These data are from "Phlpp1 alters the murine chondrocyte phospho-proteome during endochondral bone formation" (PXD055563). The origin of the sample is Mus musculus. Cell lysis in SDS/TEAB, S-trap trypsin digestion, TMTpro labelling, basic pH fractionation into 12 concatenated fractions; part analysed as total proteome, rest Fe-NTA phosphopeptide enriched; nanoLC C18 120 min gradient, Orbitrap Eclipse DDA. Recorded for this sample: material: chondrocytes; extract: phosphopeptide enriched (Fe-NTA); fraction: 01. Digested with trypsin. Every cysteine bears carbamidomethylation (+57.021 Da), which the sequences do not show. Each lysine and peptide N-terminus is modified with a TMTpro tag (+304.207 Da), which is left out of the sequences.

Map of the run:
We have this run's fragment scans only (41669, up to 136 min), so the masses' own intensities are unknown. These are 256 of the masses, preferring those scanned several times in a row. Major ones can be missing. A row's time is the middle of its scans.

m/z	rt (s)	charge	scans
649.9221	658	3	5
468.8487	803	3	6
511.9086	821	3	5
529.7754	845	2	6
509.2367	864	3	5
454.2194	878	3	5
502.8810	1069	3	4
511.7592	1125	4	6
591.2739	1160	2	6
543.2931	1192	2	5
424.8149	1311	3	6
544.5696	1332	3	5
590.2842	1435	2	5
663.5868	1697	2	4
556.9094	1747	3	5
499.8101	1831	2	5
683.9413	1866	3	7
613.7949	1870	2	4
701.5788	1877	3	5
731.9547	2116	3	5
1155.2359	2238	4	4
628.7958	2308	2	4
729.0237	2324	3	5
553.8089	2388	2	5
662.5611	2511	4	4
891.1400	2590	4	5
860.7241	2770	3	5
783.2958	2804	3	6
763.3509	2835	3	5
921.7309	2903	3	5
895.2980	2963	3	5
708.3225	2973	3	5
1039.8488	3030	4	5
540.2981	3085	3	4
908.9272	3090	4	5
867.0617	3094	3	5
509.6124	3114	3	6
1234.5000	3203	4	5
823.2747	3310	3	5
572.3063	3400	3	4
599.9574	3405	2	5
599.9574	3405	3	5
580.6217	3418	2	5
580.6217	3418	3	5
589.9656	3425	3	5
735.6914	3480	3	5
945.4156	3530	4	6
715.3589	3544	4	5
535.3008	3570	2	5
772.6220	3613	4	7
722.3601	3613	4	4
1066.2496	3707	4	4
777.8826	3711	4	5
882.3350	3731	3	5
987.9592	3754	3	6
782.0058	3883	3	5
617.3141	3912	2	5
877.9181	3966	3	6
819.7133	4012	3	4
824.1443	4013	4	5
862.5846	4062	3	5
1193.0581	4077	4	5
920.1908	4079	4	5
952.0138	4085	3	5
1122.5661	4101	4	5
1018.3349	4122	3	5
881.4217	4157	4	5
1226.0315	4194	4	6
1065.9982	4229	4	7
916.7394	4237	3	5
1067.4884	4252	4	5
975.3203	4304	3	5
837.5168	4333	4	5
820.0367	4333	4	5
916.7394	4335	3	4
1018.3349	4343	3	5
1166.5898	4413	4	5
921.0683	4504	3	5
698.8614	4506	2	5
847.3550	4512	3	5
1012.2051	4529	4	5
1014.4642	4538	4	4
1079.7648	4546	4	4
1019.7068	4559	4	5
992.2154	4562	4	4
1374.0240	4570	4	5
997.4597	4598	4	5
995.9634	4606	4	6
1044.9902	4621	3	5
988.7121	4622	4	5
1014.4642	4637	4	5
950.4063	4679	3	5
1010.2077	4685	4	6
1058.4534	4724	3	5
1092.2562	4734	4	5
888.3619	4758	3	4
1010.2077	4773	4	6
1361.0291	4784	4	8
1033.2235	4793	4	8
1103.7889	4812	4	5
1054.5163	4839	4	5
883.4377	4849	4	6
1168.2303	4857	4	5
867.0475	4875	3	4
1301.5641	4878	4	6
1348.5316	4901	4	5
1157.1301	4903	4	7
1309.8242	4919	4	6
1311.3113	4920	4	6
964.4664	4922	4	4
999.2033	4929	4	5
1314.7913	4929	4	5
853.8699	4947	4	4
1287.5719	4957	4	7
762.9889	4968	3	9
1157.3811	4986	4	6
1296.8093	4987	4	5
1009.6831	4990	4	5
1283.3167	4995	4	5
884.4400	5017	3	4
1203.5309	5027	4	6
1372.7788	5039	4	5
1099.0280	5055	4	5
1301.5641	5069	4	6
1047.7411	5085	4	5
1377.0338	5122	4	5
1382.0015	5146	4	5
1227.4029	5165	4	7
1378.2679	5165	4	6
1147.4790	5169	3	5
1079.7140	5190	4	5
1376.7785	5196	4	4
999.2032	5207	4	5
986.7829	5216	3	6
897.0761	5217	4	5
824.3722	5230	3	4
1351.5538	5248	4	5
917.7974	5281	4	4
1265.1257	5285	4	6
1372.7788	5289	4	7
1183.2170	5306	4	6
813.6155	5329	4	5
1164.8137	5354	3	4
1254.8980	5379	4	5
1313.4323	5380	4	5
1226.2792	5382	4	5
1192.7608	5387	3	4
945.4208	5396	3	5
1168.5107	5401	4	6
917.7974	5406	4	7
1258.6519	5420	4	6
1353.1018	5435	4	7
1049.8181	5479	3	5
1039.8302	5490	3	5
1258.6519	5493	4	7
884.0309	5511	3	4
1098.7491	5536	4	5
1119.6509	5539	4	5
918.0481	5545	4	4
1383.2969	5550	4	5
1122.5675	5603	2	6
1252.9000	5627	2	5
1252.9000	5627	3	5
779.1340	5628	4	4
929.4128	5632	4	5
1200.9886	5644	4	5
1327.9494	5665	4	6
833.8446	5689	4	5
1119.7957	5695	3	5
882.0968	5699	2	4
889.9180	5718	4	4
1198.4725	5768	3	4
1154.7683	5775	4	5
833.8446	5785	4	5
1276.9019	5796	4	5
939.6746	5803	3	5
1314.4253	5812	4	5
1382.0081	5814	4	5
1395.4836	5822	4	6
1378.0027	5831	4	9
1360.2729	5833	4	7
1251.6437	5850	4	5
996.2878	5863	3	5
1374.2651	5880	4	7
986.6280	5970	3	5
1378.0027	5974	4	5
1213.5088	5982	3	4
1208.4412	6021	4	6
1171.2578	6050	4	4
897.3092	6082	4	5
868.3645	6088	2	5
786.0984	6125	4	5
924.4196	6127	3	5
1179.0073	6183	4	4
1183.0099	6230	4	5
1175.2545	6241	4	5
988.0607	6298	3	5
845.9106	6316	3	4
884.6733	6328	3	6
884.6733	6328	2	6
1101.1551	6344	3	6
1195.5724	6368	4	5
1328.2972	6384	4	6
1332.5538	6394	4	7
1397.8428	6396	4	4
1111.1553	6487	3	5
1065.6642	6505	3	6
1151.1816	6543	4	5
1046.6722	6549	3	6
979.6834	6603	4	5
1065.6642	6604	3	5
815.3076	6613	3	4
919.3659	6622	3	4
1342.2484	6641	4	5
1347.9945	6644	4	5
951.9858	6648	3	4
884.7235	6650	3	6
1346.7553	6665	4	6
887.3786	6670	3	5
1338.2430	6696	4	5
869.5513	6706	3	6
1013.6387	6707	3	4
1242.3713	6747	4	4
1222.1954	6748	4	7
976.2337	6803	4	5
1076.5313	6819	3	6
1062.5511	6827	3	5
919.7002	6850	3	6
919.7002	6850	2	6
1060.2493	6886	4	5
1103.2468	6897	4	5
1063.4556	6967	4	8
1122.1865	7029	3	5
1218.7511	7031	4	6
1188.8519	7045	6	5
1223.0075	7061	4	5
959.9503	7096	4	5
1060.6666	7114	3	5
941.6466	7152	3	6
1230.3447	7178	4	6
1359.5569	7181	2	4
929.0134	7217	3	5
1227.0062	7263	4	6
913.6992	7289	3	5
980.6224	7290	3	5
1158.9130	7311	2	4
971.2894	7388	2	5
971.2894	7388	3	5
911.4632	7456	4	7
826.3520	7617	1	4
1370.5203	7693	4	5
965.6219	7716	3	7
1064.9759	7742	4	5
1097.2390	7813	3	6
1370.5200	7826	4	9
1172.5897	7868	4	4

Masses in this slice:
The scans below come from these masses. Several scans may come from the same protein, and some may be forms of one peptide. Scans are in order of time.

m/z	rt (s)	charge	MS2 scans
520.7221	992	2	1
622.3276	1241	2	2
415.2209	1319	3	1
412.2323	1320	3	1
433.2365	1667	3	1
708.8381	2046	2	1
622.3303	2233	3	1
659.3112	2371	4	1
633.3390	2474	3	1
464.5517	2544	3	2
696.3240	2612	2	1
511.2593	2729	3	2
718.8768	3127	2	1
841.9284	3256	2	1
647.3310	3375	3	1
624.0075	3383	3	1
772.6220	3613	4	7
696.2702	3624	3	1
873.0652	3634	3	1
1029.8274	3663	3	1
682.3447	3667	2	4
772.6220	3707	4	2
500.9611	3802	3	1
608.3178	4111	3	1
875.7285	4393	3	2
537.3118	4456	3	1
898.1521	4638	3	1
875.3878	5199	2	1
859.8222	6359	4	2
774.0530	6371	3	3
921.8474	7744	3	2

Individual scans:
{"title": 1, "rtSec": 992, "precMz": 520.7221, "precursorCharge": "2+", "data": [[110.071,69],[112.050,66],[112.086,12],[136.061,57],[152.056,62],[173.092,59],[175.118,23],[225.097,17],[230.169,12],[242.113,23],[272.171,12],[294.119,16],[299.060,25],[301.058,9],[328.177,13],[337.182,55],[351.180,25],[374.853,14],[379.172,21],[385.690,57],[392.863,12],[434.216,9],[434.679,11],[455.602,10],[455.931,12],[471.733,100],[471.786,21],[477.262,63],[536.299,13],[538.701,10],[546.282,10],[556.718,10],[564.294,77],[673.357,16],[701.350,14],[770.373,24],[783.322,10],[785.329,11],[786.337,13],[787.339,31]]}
Peptide: GDSHS[+79.9663]PG (very strong, 99%)
From: Serine/arginine repetitive matrix protein 2 (Srrm2, Q8BTI8)
Ion assignments: 110.071 = imm H, 173.092 = y2, 225.097 = internal-SH, 242.113 = y3-H3PO4, 351.180 = b4²⁺, 379.172 = y4-H3PO4, 385.690 = b5-H3PO4²⁺, 434.216 = b6-H3PO4²⁺, 434.679 = b5²⁺, 471.733 = parent-H3PO4²⁺, 477.262 = b2, 536.299 = a3, 546.282 = b3-H2O, 564.294 = b3, 673.357 = a4, 701.350 = b4, 770.373 = b5-H3PO4

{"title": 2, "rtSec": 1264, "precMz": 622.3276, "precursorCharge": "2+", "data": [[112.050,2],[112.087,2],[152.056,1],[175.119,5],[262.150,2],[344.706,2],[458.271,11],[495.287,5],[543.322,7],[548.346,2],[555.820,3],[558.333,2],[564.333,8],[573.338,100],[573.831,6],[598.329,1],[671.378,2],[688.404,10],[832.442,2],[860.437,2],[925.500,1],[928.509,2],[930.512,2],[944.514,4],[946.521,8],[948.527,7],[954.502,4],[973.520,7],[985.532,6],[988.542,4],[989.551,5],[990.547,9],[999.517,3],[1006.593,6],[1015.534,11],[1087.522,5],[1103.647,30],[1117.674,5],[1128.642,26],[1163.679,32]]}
Peptide: SRAS[+79.9663]PVSR (very strong, 98%)
From: Serine/arginine repetitive matrix protein 2 (Srrm2, Q8BTI8)
Ion assignments: 112.087 = imm R-NH3, 175.119 = y1, 262.150 = y2, 344.706 = b4-H3PO4²⁺, 458.271 = y4, 548.346 = b2, 573.338 = parent-H3PO4²⁺, 598.329 = y6-H3PO4, 688.404 = b4-H3PO4

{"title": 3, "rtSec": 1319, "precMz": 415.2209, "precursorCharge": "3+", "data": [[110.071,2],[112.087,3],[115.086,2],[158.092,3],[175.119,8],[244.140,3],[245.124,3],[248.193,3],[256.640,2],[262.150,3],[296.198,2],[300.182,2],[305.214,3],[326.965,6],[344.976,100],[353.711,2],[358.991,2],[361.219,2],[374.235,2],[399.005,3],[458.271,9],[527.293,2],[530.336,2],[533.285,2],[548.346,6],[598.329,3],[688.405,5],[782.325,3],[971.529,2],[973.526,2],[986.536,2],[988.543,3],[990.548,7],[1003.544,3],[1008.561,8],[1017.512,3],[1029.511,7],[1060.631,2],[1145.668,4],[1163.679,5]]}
Same neutral mass as scan 2, at another charge. Shared peaks include that scan's b2, y1, y2 and y4.
Peptide: SRAS[+79.9663]PVSR (very strong, 98%)
From: Serine/arginine repetitive matrix protein 2 (Srrm2, Q8BTI8)
Ion assignments: 112.087 = imm R-NH3, 158.092 = y1-NH3, 175.119 = y1, 244.140 = y2-H2O, 245.124 = y2-NH3, 262.150 = y2, 305.214 = tag ion, 361.219 = y3, 458.271 = y4, 527.293 = y5-H3PO4, 530.336 = b2-H2O, 548.346 = b2, 598.329 = y6-H3PO4, 688.405 = b4-H3PO4

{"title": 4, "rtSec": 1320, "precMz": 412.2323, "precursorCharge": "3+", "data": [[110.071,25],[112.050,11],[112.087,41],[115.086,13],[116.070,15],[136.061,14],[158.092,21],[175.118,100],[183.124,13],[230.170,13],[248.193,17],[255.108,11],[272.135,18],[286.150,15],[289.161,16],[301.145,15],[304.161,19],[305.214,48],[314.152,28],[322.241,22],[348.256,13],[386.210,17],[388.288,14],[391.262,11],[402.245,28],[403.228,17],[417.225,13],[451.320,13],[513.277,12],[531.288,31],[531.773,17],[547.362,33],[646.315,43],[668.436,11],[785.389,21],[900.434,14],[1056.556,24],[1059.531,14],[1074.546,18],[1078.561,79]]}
Peptide: QRDELNR (very strong, 99%)
From: Platelet-activating factor acetylhydrolase IB subunit beta (Pafah1b1, P63005)
Ion assignments: 112.087 = imm R-NH3, 158.092 = y1-NH3, 175.118 = y1, 272.135 = y2-NH3, 289.161 = y2, 305.214 = tag ion, 402.245 = y3, 417.225 = b4²⁺, 513.277 = y4-H2O, 531.288 = y4, 646.315 = y5, 785.389 = y6-NH3

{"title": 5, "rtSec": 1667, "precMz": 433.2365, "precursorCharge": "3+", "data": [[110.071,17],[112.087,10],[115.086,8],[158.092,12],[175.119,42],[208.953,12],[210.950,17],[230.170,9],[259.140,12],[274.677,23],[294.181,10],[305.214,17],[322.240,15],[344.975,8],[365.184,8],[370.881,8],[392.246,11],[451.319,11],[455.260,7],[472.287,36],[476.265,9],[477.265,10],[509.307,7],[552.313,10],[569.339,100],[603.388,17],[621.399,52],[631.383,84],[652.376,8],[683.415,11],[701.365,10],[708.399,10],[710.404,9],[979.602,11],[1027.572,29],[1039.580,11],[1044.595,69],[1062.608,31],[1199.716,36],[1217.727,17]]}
Peptide: SRT[+79.9663]PPVTR (very strong, 99%)
From: Serine/arginine repetitive matrix protein 2 (Srrm2, Q8BTI8)
Ion assignments: 112.087 = imm R-NH3, 158.092 = y1-NH3, 175.119 = y1, 259.140 = y2-NH3, 274.677 = b2²⁺, 294.181 = internal-PPV, 305.214 = tag ion, 365.184 = b3²⁺, 392.246 = b1, 455.260 = y4-NH3, 472.287 = y4, 552.313 = y5-NH3, 569.339 = y5, 631.383 = b3-H3PO4, 652.376 = y6-H3PO4, 701.365 = a3

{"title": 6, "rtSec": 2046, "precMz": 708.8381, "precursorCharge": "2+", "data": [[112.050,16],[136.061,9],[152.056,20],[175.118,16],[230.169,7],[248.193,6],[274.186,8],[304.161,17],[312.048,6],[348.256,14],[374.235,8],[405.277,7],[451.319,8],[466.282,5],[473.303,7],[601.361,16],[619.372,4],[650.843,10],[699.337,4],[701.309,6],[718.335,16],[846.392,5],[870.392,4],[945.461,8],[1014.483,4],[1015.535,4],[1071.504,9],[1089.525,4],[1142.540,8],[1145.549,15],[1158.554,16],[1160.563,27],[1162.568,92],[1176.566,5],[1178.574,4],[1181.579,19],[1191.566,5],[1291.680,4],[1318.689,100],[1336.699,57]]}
Peptide: S[+79.9663]VQPTSEER (very strong, 99%)
From: Septin-9 (Septin9, Q80UG5)
Ion assignments: 175.118 = y1, 304.161 = y2, 473.303 = b2-H3PO4, 601.361 = b3-H3PO4, 699.337 = b3, 701.309 = y6-NH3, 718.335 = y6, 846.392 = y7, 945.461 = y8, 1015.535 = b7-H3PO4

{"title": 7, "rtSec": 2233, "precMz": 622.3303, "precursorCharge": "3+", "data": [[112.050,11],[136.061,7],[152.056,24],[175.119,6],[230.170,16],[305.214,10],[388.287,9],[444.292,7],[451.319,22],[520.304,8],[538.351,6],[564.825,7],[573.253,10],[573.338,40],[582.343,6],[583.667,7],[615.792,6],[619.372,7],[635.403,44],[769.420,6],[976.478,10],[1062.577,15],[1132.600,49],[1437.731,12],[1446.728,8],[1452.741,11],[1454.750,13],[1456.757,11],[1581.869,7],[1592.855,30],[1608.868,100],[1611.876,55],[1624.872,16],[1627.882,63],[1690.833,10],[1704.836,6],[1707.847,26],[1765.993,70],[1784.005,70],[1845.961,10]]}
Peptide: T[+79.9663]SESLKQNNR (very weak, 35%); TS[+79.9663]ESLKQNNR (very weak, 35%); TSES[+79.9663]LKQNNR (very weak, 15%)
The fragments leave the site open.
From: Voltage-gated delayed rectifier potassium channel KCNH5 (Kcnh5, Q920E3)
Ion assignments (first sequence): 175.119 = y1, 305.214 = tag ion, 573.253 = b2, 573.338 = y7-H2O²⁺, 582.343 = y7²⁺, 1690.833 = b9

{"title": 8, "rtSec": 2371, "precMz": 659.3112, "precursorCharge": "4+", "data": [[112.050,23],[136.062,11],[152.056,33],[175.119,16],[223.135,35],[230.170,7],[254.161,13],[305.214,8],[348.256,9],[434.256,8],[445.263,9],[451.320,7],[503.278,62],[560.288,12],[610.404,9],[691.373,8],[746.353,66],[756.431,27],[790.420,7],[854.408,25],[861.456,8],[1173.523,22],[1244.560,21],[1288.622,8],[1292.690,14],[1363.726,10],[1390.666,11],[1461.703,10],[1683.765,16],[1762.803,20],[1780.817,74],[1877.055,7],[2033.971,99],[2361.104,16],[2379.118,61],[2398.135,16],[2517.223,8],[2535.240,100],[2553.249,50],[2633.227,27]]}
Peptide: ES[+79.9663]PRPPAAAEAPAGSDGEDGGRR (strong, 90%)
From: La-related protein 1 (Larp1, Q6ZQ58)
Ion assignments: 175.119 = y1, 223.135 = y4²⁺, 254.161 = internal-PR, 305.214 = tag ion, 434.256 = b1, 445.263 = y4, 503.278 = b2-H3PO4, 560.288 = y5, 746.353 = y7, 756.431 = b4-H3PO4, 854.408 = b4, 1173.523 = y12, 1244.560 = y13, 1292.690 = b10-H3PO4, 1363.726 = b11-H3PO4, 1390.666 = b10, 1461.703 = b11, 1683.765 = y18, 1762.803 = y19-H2O, 1780.817 = y19, 2033.971 = y21

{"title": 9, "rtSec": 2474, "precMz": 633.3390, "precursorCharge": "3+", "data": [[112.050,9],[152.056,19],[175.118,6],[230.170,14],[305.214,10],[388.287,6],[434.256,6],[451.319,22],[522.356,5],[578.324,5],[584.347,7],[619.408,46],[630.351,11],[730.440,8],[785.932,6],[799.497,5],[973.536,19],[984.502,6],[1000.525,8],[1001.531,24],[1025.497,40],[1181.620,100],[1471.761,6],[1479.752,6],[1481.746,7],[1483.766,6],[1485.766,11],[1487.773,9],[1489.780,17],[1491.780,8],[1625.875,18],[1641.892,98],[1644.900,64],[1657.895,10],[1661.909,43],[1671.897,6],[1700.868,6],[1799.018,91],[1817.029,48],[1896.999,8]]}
Peptide: EGRPQEPT[+79.9663]PAK (very strong, 99%)
From: Serine/arginine repetitive matrix protein 2 (Srrm2, Q8BTI8)
Ion assignments: 305.214 = tag ion, 434.256 = b1, 451.319 = y1, 522.356 = y2, 619.408 = y3, 630.351 = b3-NH3, 799.497 = y5-H3PO4, 973.536 = a6, 984.502 = b6-NH3, 1001.531 = b6, 1181.620 = b8-H3PO4

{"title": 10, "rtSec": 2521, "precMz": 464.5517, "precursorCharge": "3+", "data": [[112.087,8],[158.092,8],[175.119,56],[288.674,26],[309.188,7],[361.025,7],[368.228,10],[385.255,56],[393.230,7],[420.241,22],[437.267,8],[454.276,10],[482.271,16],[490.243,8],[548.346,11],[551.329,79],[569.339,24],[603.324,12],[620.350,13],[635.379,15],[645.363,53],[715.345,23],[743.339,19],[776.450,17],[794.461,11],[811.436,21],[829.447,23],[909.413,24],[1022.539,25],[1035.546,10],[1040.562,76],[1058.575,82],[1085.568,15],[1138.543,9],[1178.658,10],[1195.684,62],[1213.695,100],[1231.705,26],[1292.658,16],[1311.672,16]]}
Peptide: DRS[+79.9663]PS[+79.9663]PLR (very strong, 99%)
From: Calcium-regulated heat stable protein 1 (Carhsp1, Q9CR86)
Ion assignments: 112.087 = imm R-NH3, 158.092 = y1-NH3, 175.119 = y1, 288.674 = b2²⁺, 368.228 = y3-NH3, 385.255 = y3, 420.241 = b1, 454.276 = y4-H3PO4, 548.346 = a2, 551.329 = y5-H3PO4, 645.363 = b3-H3PO4, 715.345 = a3, 743.339 = b3, 909.413 = b5-H3PO4

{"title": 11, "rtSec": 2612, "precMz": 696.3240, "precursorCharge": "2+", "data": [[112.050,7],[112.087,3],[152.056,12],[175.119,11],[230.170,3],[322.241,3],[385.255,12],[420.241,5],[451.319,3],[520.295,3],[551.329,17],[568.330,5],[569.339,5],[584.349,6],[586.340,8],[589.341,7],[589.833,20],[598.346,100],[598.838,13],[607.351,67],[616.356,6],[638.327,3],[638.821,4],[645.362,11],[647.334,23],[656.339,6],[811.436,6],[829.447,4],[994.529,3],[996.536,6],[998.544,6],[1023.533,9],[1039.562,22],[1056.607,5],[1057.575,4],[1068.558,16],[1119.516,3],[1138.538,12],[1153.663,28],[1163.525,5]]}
Same neutral mass as scan 10, in a different charge state, but 2 min later. The peaks in common include that scan's b1, y1 and y3.
Peptide: DRS[+79.9663]PS[+79.9663]PLR (very strong, 99%)
From: Calcium-regulated heat stable protein 1 (Carhsp1, Q9CR86)
Ion assignments: 112.087 = imm R-NH3, 175.119 = y1, 385.255 = y3, 420.241 = b1, 551.329 = y5-H3PO4, 645.362 = b3-H3PO4, 647.334 = parent-H3PO4²⁺

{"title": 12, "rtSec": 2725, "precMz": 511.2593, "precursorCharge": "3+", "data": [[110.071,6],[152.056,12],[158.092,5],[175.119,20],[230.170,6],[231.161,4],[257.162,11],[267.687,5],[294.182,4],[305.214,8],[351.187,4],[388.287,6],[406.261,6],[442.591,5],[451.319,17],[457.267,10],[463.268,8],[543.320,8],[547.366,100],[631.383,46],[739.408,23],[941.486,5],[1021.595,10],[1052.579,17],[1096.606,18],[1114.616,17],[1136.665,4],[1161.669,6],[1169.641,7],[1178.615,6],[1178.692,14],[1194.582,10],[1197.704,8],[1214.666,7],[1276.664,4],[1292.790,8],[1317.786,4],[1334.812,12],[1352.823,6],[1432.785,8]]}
Peptide: RTS[+79.9663]PGM[+15.9949]IDVR (moderate, 80%); RT[+79.9663]SPGM[+15.9949]IDVR (very weak, 10%)
The fragments leave the site open.
From: Kinesin-like protein KIF7 (Kif7, B7ZNG0)
Ion assignments (first sequence): 158.092 = y1-NH3, 175.119 = y1, 231.161 = b1²⁺, 257.162 = y2-NH3, 305.214 = tag ion, 631.383 = b3-H3PO4, 739.408 = y7-CH4SO, 1194.582 = b8-CH4SO

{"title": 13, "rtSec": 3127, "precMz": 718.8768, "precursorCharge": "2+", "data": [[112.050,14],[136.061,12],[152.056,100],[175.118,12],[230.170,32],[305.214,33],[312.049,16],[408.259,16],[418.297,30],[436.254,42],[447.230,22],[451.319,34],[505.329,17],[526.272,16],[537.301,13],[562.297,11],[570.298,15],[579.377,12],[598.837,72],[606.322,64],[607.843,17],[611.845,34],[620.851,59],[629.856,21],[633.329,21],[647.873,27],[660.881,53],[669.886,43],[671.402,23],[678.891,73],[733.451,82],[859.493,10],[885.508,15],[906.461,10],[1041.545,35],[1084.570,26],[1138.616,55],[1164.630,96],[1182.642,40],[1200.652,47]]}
Peptide: MTS[+79.9663]PGQK (very strong, 99%)
From: WD repeat-containing protein 43 (Wdr43, Q6ZQL4)
Ion assignments: 305.214 = tag ion, 408.259 = a1, 436.254 = b1, 451.319 = y1, 537.301 = b2, 579.377 = y2, 606.322 = b3-H3PO4, 669.886 = parent-H3PO4²⁺, 733.451 = y4

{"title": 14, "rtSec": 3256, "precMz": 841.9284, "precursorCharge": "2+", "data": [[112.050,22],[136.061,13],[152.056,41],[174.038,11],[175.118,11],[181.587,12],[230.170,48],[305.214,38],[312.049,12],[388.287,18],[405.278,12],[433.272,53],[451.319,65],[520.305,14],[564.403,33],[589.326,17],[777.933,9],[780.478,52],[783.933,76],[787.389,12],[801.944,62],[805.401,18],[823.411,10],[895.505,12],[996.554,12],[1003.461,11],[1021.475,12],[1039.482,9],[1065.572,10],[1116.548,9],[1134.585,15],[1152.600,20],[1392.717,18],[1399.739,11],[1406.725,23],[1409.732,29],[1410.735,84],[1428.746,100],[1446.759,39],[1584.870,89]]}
Peptide: QSS[+79.9663]TDSELK (very strong, 98%)
From: R3H domain-containing protein 2 (R3hdm2, Q80TM6)
Ion assignments: 305.214 = tag ion, 405.278 = a1, 433.272 = b1, 451.319 = y1, 520.305 = b2, 564.403 = y2, 589.326 = b3-H3PO4, 780.478 = y4, 805.401 = b5-H3PO4, 895.505 = y5, 996.554 = y6, 1021.475 = b7-H3PO4, 1065.572 = y7-H3PO4, 1152.600 = y8-H3PO4

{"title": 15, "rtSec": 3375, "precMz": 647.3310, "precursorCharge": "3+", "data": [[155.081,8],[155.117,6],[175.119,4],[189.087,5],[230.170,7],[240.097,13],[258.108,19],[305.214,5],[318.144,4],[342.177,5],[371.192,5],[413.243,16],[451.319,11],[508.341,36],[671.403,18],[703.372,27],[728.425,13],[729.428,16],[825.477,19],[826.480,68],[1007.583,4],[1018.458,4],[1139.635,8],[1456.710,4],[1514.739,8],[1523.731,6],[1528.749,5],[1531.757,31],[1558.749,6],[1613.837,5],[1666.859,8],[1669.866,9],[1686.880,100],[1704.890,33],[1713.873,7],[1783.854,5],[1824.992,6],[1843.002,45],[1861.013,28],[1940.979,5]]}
Peptide: SKS[+79.9663]MDLGSSPSR (moderate, 65%); S[+79.9663]KSMDLGSSPSR (very weak, 20%)
The fragments leave the site open.
From: Partitioning defective 3 homolog (Pard3, B7ZNY3)
Ion assignments (first sequence): 175.119 = y1, 305.214 = tag ion, 342.177 = y3-NH3, 703.372 = y7, 1018.458 = y10-H3PO4, 1139.635 = b5-H3PO4

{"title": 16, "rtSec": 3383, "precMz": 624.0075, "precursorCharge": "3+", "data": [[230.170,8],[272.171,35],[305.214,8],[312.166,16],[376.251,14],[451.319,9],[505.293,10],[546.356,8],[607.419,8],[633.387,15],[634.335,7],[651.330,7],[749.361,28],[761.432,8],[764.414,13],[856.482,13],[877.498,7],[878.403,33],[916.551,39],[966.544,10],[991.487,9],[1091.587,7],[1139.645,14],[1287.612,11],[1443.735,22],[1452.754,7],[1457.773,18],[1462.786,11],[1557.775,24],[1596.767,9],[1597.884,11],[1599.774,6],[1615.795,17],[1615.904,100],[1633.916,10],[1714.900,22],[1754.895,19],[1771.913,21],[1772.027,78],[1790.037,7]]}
Peptide: AGLSPGS[+79.9663]PPDRK (very strong, 98%)
From: Kinesin-like protein KIF7 (Kif7, B7ZNG0)
Ion assignments: 305.214 = tag ion, 376.251 = b1, 451.319 = y1, 546.356 = b3, 607.419 = y2, 633.387 = b4, 856.482 = b7-H3PO4, 916.551 = y5, 1139.645 = y8-H3PO4

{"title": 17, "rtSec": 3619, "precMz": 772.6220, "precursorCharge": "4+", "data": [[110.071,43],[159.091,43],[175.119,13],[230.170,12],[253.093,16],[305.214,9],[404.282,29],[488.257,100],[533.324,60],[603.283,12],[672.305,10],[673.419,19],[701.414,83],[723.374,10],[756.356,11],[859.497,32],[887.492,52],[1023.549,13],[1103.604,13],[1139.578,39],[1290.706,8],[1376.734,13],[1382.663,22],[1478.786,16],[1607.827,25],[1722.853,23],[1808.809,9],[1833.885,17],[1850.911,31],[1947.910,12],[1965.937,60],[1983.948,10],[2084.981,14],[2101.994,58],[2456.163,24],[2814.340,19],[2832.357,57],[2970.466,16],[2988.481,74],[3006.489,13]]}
Peptide: VEPAWHDQDETSSVKS[+79.9663]DGAGGAR (moderate, 80%); VEPAWHDQDETSS[+79.9663]VKSDGAGGAR (very weak, 10%)
The fragments leave the site open.
From: La-related protein 1 (Larp1, Q6ZQ58)
Ion assignments (first sequence): 110.071 = imm H, 159.091 = imm W, 175.119 = y1, 253.093 = internal-HD, 305.214 = tag ion, 404.282 = b1, 488.257 = y6, 533.324 = b2, 603.283 = y7, 672.305 = y8-H3PO4, 673.419 = a4, 701.414 = b4, 756.356 = b10²⁺, 859.497 = a5, 887.492 = b5, 1139.578 = b7, 1290.706 = y11-H3PO4, 1382.663 = b9, 1478.786 = y13-H3PO4, 1607.827 = y14-H3PO4, 1722.853 = y15-H3PO4, 1850.911 = y16-H3PO4, 1965.937 = y17-H3PO4

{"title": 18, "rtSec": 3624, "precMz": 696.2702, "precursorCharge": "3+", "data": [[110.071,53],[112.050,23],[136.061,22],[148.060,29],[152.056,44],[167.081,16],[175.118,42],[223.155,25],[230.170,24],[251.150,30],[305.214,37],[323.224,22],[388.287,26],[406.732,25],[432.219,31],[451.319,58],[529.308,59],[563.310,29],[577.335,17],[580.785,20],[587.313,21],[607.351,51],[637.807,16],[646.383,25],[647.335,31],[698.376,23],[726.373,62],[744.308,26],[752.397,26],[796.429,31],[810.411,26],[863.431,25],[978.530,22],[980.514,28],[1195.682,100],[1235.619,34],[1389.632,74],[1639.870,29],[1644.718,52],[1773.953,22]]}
Peptide: GSNYHLS[+79.9663]DNDAS[+79.9663]DVE (very strong, 99%)
From: Proton myo-inositol cotransporter (Slc2a13, Q3UHK1)
Ion assignments: 110.071 = imm H, 148.060 = y1, 305.214 = tag ion, 432.219 = b5²⁺, 563.310 = b3, 580.785 = b8-H3PO4²⁺, 637.807 = b9-H3PO4²⁺, 698.376 = a4, 726.373 = b4, 744.308 = b10²⁺, 863.431 = b5, 1389.632 = b10-H3PO4

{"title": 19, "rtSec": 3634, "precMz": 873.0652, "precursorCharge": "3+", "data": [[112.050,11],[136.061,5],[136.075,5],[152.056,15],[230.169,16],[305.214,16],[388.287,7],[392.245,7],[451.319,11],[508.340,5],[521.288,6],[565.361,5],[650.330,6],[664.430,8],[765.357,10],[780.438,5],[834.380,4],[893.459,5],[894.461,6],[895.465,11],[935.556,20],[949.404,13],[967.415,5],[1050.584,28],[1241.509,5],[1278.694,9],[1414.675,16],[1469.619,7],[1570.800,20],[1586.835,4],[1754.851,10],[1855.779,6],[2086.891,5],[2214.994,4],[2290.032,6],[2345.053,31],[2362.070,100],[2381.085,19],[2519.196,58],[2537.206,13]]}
Peptide: SEEDS[+79.9663]DYEIDDRDVNK (very strong, 99%)
From: La-related protein 1 (Larp1, Q6ZQ58)
Ion assignments: 136.075 = imm Y, 305.214 = tag ion, 392.245 = b1, 451.319 = y1, 521.288 = b2, 565.361 = y2, 650.330 = b3, 664.430 = y3, 765.357 = b4, 834.380 = b5-H3PO4, 935.556 = y5, 949.404 = b6-H3PO4, 1050.584 = y6, 1241.509 = b8-H3PO4, 1278.694 = y8, 1469.619 = b10-H3PO4, 1570.800 = y10, 1754.851 = y12-H3PO4, 1855.779 = b13-H3PO4

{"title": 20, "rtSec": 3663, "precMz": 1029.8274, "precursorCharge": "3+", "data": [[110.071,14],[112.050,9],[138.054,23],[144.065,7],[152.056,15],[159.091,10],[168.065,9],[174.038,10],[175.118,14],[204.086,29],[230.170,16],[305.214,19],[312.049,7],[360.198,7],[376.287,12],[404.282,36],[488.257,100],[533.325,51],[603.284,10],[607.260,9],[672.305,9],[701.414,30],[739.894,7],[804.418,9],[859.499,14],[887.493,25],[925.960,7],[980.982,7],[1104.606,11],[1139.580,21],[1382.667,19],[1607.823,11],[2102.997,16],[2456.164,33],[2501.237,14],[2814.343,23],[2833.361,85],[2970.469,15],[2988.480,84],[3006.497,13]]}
Peptide: VEPAWHDQDETSSVKS[+79.9663]DGAGGAR (strong, 95%)
From: La-related protein 1 (Larp1, Q6ZQ58)
Ion assignments: 110.071 = imm H, 159.091 = imm W, 175.118 = y1, 305.214 = tag ion, 360.198 = y4, 376.287 = a1, 404.282 = b1, 488.257 = y6, 533.325 = b2, 603.284 = y7, 607.260 = internal-PAWHD, 672.305 = y8-H3PO4, 701.414 = b4, 739.894 = y13-H3PO4²⁺, 804.418 = y14-H3PO4²⁺, 859.499 = a5, 887.493 = b5, 925.960 = y16-H3PO4²⁺, 1104.606 = y9-H3PO4, 1139.580 = b7, 1382.667 = b9, 1607.823 = y14-H3PO4, 2102.997 = y18-H3PO4

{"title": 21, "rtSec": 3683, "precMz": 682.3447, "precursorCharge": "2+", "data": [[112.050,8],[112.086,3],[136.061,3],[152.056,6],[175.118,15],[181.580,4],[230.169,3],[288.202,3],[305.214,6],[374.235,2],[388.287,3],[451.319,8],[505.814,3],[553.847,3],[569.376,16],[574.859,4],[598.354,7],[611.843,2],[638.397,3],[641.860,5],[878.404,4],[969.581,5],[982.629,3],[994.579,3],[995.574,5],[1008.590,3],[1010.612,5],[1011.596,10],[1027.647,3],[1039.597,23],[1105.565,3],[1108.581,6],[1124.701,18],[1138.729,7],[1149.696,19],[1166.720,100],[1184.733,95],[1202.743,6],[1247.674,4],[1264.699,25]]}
Peptide: S[+79.9663]RS[+79.9663]PLAIR (strong, 85%)
From: Serine/arginine repetitive matrix protein 2 (Srrm2, Q8BTI8) (or a close relative)
Ion assignments: 112.086 = imm R-NH3, 175.118 = y1, 288.202 = y2, 305.214 = tag ion, 569.376 = y5, 638.397 = y6-H3PO4

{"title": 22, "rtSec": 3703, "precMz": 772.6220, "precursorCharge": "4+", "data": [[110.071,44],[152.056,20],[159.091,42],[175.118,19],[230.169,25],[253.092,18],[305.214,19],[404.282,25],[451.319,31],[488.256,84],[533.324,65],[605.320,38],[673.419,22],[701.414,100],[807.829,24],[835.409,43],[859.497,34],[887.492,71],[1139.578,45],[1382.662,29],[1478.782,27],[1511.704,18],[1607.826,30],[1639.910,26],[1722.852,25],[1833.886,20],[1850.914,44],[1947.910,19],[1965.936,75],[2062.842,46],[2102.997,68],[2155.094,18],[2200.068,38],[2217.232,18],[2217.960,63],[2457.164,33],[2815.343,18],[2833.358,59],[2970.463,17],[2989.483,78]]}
Peptide: VEPAWHDQDETSSVKS[+79.9663]DGAGGAR (very weak, 30%); VEPAWHDQDETSS[+79.9663]VKSDGAGGAR (very weak, 30%); VEPAWHDQDETS[+79.9663]SVKSDGAGGAR (very weak, 30%); VEPAWHDQDET[+79.9663]SSVKSDGAGGAR (very weak, 5%)
The fragments leave the site open.
From: La-related protein 1 (Larp1, Q6ZQ58)
Ion assignments (first sequence): 110.071 = imm H, 159.091 = imm W, 175.118 = y1, 253.092 = internal-HD, 305.214 = tag ion, 404.282 = b1, 488.256 = y6, 533.324 = b2, 673.419 = a4, 701.414 = b4, 859.497 = a5, 887.492 = b5, 1139.578 = b7, 1382.662 = b9, 1478.782 = y13-H3PO4, 1511.704 = b10, 1607.826 = y14-H3PO4, 1722.852 = y15-H3PO4, 1850.914 = y16-H3PO4, 1965.936 = y17-H3PO4, 2102.997 = y18-H3PO4, 2457.164 = y21-H3PO4

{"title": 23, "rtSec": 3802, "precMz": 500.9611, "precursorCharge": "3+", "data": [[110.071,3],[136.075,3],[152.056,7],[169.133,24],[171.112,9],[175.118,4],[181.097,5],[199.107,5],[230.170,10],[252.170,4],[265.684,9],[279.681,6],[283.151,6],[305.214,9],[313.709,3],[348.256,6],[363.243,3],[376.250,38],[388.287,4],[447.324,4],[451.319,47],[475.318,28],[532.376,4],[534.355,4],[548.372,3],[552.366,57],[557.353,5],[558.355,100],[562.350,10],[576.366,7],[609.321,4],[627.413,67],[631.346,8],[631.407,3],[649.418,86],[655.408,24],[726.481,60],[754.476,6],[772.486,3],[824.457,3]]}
Peptide: AVT[+79.9663]PVPTK (very strong, 99%)
From: La-related protein 1 (Larp1, Q6ZQ58)
Ion assignments: 171.112 = internal-PT-CO, 181.097 = internal-PT-H2O, 199.107 = internal-PT, 305.214 = tag ion, 348.256 = a1, 376.250 = b1, 447.324 = a2, 451.319 = y1, 475.318 = b2, 534.355 = y2-H2O, 552.366 = y2, 558.355 = b3-H3PO4, 631.407 = y3-H2O, 649.418 = y3, 655.408 = b4-H3PO4, 754.476 = b5-H3PO4

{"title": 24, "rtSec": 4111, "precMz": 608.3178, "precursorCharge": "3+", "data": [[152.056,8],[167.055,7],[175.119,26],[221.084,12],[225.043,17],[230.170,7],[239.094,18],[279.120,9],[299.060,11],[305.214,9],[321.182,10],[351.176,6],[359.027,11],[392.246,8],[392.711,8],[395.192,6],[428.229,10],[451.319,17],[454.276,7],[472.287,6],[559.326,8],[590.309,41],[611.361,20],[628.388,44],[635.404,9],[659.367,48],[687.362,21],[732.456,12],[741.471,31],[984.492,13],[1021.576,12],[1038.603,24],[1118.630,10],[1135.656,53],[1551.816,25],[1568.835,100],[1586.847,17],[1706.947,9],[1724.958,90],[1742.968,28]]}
Peptide: SES[+79.9663]PPAELPSLRR (very strong, 98%)
From: E3 ubiquitin-protein ligase TRIP12 (Trip12, G5E870)
Ion assignments: 175.119 = y1, 305.214 = tag ion, 392.246 = b1, 395.192 = internal-PPAE, 454.276 = internal-PSLR, 559.326 = y10-H2O²⁺, 590.309 = b3-H3PO4, 611.361 = y5-NH3, 628.388 = y5, 687.362 = b4-H3PO4, 741.471 = y6, 984.492 = b7-H3PO4, 1021.576 = y9-NH3, 1038.603 = y9, 1118.630 = y10-NH3, 1135.656 = y10

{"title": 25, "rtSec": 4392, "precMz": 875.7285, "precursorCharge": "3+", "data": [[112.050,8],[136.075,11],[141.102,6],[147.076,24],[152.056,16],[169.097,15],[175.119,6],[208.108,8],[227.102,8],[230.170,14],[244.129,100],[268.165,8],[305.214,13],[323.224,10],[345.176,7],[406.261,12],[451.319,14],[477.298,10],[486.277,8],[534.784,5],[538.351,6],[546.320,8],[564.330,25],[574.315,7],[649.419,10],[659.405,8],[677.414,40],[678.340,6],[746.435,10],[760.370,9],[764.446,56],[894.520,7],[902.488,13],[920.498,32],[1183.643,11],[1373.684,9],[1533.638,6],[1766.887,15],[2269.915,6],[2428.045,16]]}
Peptide: TASISSS[+79.9663]PSEGTPAVGSYGCTPQ (weak, 50%); TASISSSPSEGT[+79.9663]PAVGSYGCTPQ (very weak, 15%); TASISS[+79.9663]SPSEGTPAVGSYGCTPQ (very weak, 15%)
The fragments leave the site open.
From: La-related protein 1 (Larp1, Q6ZQ58), if the peptide is right
Ion assignments (first sequence): 136.075 = imm Y, 141.102 = internal-PA-CO, 147.076 = y1, 169.097 = internal-PA, 227.102 = y2-NH3, 244.129 = y2, 268.165 = internal-PAV, 305.214 = tag ion, 345.176 = y3, 406.261 = b1, 477.298 = b2, 546.320 = b3-H2O, 564.330 = b3, 649.419 = a4, 659.405 = b4-H2O, 677.414 = b4, 746.435 = b5-H2O, 764.446 = b5, 920.498 = b7-H3PO4

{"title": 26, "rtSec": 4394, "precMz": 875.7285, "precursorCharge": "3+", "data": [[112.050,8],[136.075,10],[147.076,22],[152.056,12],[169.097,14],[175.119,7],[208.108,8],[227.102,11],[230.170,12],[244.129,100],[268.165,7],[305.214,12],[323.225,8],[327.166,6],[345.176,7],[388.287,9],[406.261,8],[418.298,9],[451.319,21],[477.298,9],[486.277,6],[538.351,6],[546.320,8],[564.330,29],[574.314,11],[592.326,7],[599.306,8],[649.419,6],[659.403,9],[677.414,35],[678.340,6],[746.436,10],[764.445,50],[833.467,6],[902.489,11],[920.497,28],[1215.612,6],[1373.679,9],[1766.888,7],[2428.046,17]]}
Peptide: TASISSS[+79.9663]PSEGTPAVGSYGCTPQ (weak, 50%); TASISSSPSEGT[+79.9663]PAVGSYGCTPQ (very weak, 15%); TASISS[+79.9663]SPSEGTPAVGSYGCTPQ (very weak, 15%)
The fragments leave the site open.
From: La-related protein 1 (Larp1, Q6ZQ58), if the peptide is right
Ion assignments (first sequence): 136.075 = imm Y, 147.076 = y1, 169.097 = internal-PA, 227.102 = y2-NH3, 244.129 = y2, 268.165 = internal-PAV, 305.214 = tag ion, 327.166 = y3-H2O, 345.176 = y3, 406.261 = b1, 477.298 = b2, 546.320 = b3-H2O, 564.330 = b3, 649.419 = a4, 659.403 = b4-H2O, 677.414 = b4, 746.436 = b5-H2O, 764.445 = b5, 833.467 = b6-H2O, 920.497 = b7-H3PO4

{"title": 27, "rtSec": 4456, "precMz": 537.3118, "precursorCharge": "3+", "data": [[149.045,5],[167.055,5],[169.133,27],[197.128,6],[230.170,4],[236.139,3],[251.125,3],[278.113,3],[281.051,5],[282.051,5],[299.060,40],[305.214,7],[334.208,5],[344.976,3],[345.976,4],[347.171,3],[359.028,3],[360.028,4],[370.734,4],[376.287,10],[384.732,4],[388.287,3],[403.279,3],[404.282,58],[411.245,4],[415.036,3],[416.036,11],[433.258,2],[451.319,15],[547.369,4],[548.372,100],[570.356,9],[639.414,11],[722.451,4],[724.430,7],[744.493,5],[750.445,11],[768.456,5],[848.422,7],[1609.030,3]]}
Peptide: VPS[+79.9663]PTPVPK (very strong, 98%)
From: Serine/arginine repetitive matrix protein 2 (Srrm2, Q8BTI8)
Ion assignments: 169.133 = internal-PV-CO, 197.128 = internal-PV, 305.214 = tag ion, 376.287 = a1, 404.282 = b1, 451.319 = y1, 548.372 = y2, 570.356 = b3-H3PO4, 744.493 = y4, 768.456 = b5-H3PO4, 848.422 = b5-H2O

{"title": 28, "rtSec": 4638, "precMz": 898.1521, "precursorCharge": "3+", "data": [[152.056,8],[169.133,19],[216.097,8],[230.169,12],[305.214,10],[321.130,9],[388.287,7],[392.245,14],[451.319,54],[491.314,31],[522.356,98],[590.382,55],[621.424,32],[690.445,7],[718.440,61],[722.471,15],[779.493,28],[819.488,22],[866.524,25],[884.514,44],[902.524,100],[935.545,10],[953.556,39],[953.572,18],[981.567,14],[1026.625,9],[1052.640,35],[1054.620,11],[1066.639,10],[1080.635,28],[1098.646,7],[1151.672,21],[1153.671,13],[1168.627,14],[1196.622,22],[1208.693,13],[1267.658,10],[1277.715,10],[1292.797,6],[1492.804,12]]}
Peptide: SVVQTT[+79.9663]PVAGSQSLSSGTVAK (very strong, 98%)
From: Serine/arginine repetitive matrix protein 2 (Srrm2, Q8BTI8)
Ion assignments: 216.097 = internal-SQ, 305.214 = tag ion, 392.245 = b1, 451.319 = y1, 491.314 = b2, 522.356 = y2, 590.382 = b3, 621.424 = y3, 690.445 = a4, 718.440 = b4, 722.471 = y4, 779.493 = y5, 819.488 = b5, 866.524 = y6, 902.524 = b6-H3PO4, 935.545 = y7-H2O, 953.556 = y7, 1066.639 = y8, 1098.646 = b8-H3PO4, 1153.671 = y9, 1168.627 = a8, 1196.622 = b8, 1267.658 = b9

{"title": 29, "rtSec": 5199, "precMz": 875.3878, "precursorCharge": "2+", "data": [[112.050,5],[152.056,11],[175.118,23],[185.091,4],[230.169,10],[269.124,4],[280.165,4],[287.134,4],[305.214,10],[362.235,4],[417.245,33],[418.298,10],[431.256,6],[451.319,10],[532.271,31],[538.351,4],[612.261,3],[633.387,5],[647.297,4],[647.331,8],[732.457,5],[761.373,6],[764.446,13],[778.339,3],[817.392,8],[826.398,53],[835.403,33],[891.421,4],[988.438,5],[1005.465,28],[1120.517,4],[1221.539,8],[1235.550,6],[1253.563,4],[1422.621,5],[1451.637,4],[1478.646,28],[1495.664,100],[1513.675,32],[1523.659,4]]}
Peptide: GS[+79.9663]TDNLMDDIER (very strong, 99%)
From: T-complex protein 1 subunit theta (Cct8, P42932)
Ion assignments: 175.118 = y1, 287.134 = y2-NH3, 305.214 = tag ion, 362.235 = b1, 417.245 = y3, 431.256 = b2-H3PO4, 532.271 = y4, 647.297 = y5, 647.331 = b4-H3PO4, 761.373 = b5-H3PO4, 778.339 = y6, 826.398 = parent-H3PO4²⁺, 891.421 = y7, 988.438 = y8-NH3, 1005.465 = y8, 1120.517 = b8-H3PO4, 1221.539 = y10, 1235.550 = b9-H3PO4

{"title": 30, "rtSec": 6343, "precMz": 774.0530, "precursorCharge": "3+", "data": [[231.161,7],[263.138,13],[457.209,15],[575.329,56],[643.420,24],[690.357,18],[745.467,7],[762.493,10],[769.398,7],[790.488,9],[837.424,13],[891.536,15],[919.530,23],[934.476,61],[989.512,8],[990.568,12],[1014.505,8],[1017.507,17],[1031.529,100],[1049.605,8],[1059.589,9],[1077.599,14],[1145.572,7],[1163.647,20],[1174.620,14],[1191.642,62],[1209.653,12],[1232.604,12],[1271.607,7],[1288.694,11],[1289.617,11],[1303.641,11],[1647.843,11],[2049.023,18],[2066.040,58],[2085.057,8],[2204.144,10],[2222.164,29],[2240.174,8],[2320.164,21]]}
Peptide: not identified

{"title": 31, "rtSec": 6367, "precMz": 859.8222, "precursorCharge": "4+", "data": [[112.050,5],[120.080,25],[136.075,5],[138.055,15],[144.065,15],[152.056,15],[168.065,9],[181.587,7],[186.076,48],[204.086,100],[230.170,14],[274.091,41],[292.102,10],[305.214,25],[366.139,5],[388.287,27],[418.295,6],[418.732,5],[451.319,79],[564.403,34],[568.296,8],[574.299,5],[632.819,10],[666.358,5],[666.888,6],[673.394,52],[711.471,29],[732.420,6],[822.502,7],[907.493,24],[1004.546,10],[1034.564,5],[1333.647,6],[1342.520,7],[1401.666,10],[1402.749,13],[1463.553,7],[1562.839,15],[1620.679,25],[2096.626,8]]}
Peptide: not identified

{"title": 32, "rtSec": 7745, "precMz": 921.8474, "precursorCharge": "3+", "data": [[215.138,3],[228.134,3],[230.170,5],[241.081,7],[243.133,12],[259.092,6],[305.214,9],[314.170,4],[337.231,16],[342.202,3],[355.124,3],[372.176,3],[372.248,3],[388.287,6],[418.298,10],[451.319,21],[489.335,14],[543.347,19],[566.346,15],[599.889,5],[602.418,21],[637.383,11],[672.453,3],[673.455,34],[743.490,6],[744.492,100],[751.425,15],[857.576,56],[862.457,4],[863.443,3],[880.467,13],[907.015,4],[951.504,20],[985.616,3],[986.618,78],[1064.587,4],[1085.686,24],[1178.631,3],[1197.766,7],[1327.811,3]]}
Peptide: IAIAALEVLEEENLAENADK (very strong, 99%)
From: Ornithine aminotransferase, mitochondrial (Oat, P29758)
Ion assignments: 215.138 = internal-LE-CO, 228.134 = internal-NL, 241.081 = internal-EE-H2O, 243.133 = internal-LE, 259.092 = internal-EE, 305.214 = tag ion, 314.170 = internal-ALE, 342.202 = internal-LEV, 372.176 = internal-LEE, 418.298 = b1, 451.319 = y1, 489.335 = b2, 566.346 = y2, 602.418 = b3, 637.383 = y3, 673.455 = b4, 744.492 = b5, 751.425 = y4, 857.576 = b6, 862.457 = y5-H2O, 863.443 = y5-NH3, 880.467 = y5, 951.504 = y6, 986.618 = b7, 1064.587 = y7, 1085.686 = b8, 1178.631 = y8, 1327.811 = b10

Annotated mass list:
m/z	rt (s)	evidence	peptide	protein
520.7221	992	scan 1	GDSHS[+79.9663]PG	Srrm2
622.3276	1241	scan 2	SRAS[+79.9663]PVSR	Srrm2
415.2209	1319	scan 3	SRAS[+79.9663]PVSR	Srrm2
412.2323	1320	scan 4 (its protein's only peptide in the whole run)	QRDELNR	Pafah1b1 (rests on one peptide)
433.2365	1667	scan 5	SRT[+79.9663]PPVTR	Srrm2
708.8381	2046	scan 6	S[+79.9663]VQPTSEER	Septin9
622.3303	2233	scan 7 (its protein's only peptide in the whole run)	T[+79.9663]SESLKQNNR (site uncertain)	Kcnh5 (rests on one peptide)
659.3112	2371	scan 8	ES[+79.9663]PRPPAAAEAPAGSDGEDGGRR	Larp1
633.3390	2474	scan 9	EGRPQEPT[+79.9663]PAK	Srrm2
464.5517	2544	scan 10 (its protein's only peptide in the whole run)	DRS[+79.9663]PS[+79.9663]PLR	Carhsp1 (rests on one peptide)
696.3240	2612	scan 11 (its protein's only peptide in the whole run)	DRS[+79.9663]PS[+79.9663]PLR	Carhsp1 (rests on one peptide)
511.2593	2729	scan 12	RTS[+79.9663]PGM[+15.9949]IDVR (site uncertain)	Kif7
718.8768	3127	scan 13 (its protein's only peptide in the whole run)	MTS[+79.9663]PGQK	Wdr43 (rests on one peptide)
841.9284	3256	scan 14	QSS[+79.9663]TDSELK	R3hdm2
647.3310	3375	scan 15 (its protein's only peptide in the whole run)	SKS[+79.9663]MDLGSSPSR (site uncertain)	Pard3 (rests on one peptide)
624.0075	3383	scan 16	AGLSPGS[+79.9663]PPDRK	Kif7
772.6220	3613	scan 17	VEPAWHDQDETSSVKS[+79.9663]DGAGGAR (site uncertain)	Larp1
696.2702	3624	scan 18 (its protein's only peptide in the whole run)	GSNYHLS[+79.9663]DNDAS[+79.9663]DVE	Slc2a13 (rests on one peptide)
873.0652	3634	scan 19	SEEDS[+79.9663]DYEIDDRDVNK	Larp1
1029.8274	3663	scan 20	VEPAWHDQDETSSVKS[+79.9663]DGAGGAR	Larp1
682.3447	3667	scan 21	S[+79.9663]RS[+79.9663]PLAIR	Srrm2 (or a close relative)
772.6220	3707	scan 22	VEPAWHDQDETSSVKS[+79.9663]DGAGGAR (site uncertain)	Larp1
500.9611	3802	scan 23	AVT[+79.9663]PVPTK	Larp1
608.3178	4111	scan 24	SES[+79.9663]PPAELPSLRR	Trip12
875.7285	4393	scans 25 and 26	TASISSS[+79.9663]PSEGTPAVGSYGCTPQ (uncertain)	Larp1, if the peptide is right
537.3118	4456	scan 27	VPS[+79.9663]PTPVPK	Srrm2
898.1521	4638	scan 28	SVVQTT[+79.9663]PVAGSQSLSSGTVAK	Srrm2
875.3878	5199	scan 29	GS[+79.9663]TDNLMDDIER	Cct8
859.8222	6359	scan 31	unknown	-
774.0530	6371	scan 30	unknown	-
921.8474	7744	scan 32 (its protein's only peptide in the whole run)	IAIAALEVLEEENLAENADK	Oat (rests on one peptide)

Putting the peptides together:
- Scans 1, 2, 3, 5, 9, 21, 27 and 28: 7 peptides of Serine/arginine repetitive matrix protein 2 (Srrm2, Q8BTI8). These scans cover residues 1866-1873, 1878-1885, 1996-2003, 2416-2436, 2533-2541, 2546-2556 and 2677-2683 of its 2703 residues. 1 of the peptides could also come from a close relative.
- Scans 8, 17, 19, 20, 22 and 23: 4 peptides of La-related protein 1 (Larp1, Q6ZQ58). These scans cover residues 67-89, 287-309, 501-508 and 604-619 of its 1072 residues. Scans 25 and 26 may belong here too.
- Scans 12 and 16: 2 peptides of Kinesin-like protein KIF7 (Kif7, B7ZNG0). These scans cover residues 656-667 and 1335-1344 of its 1348 residues.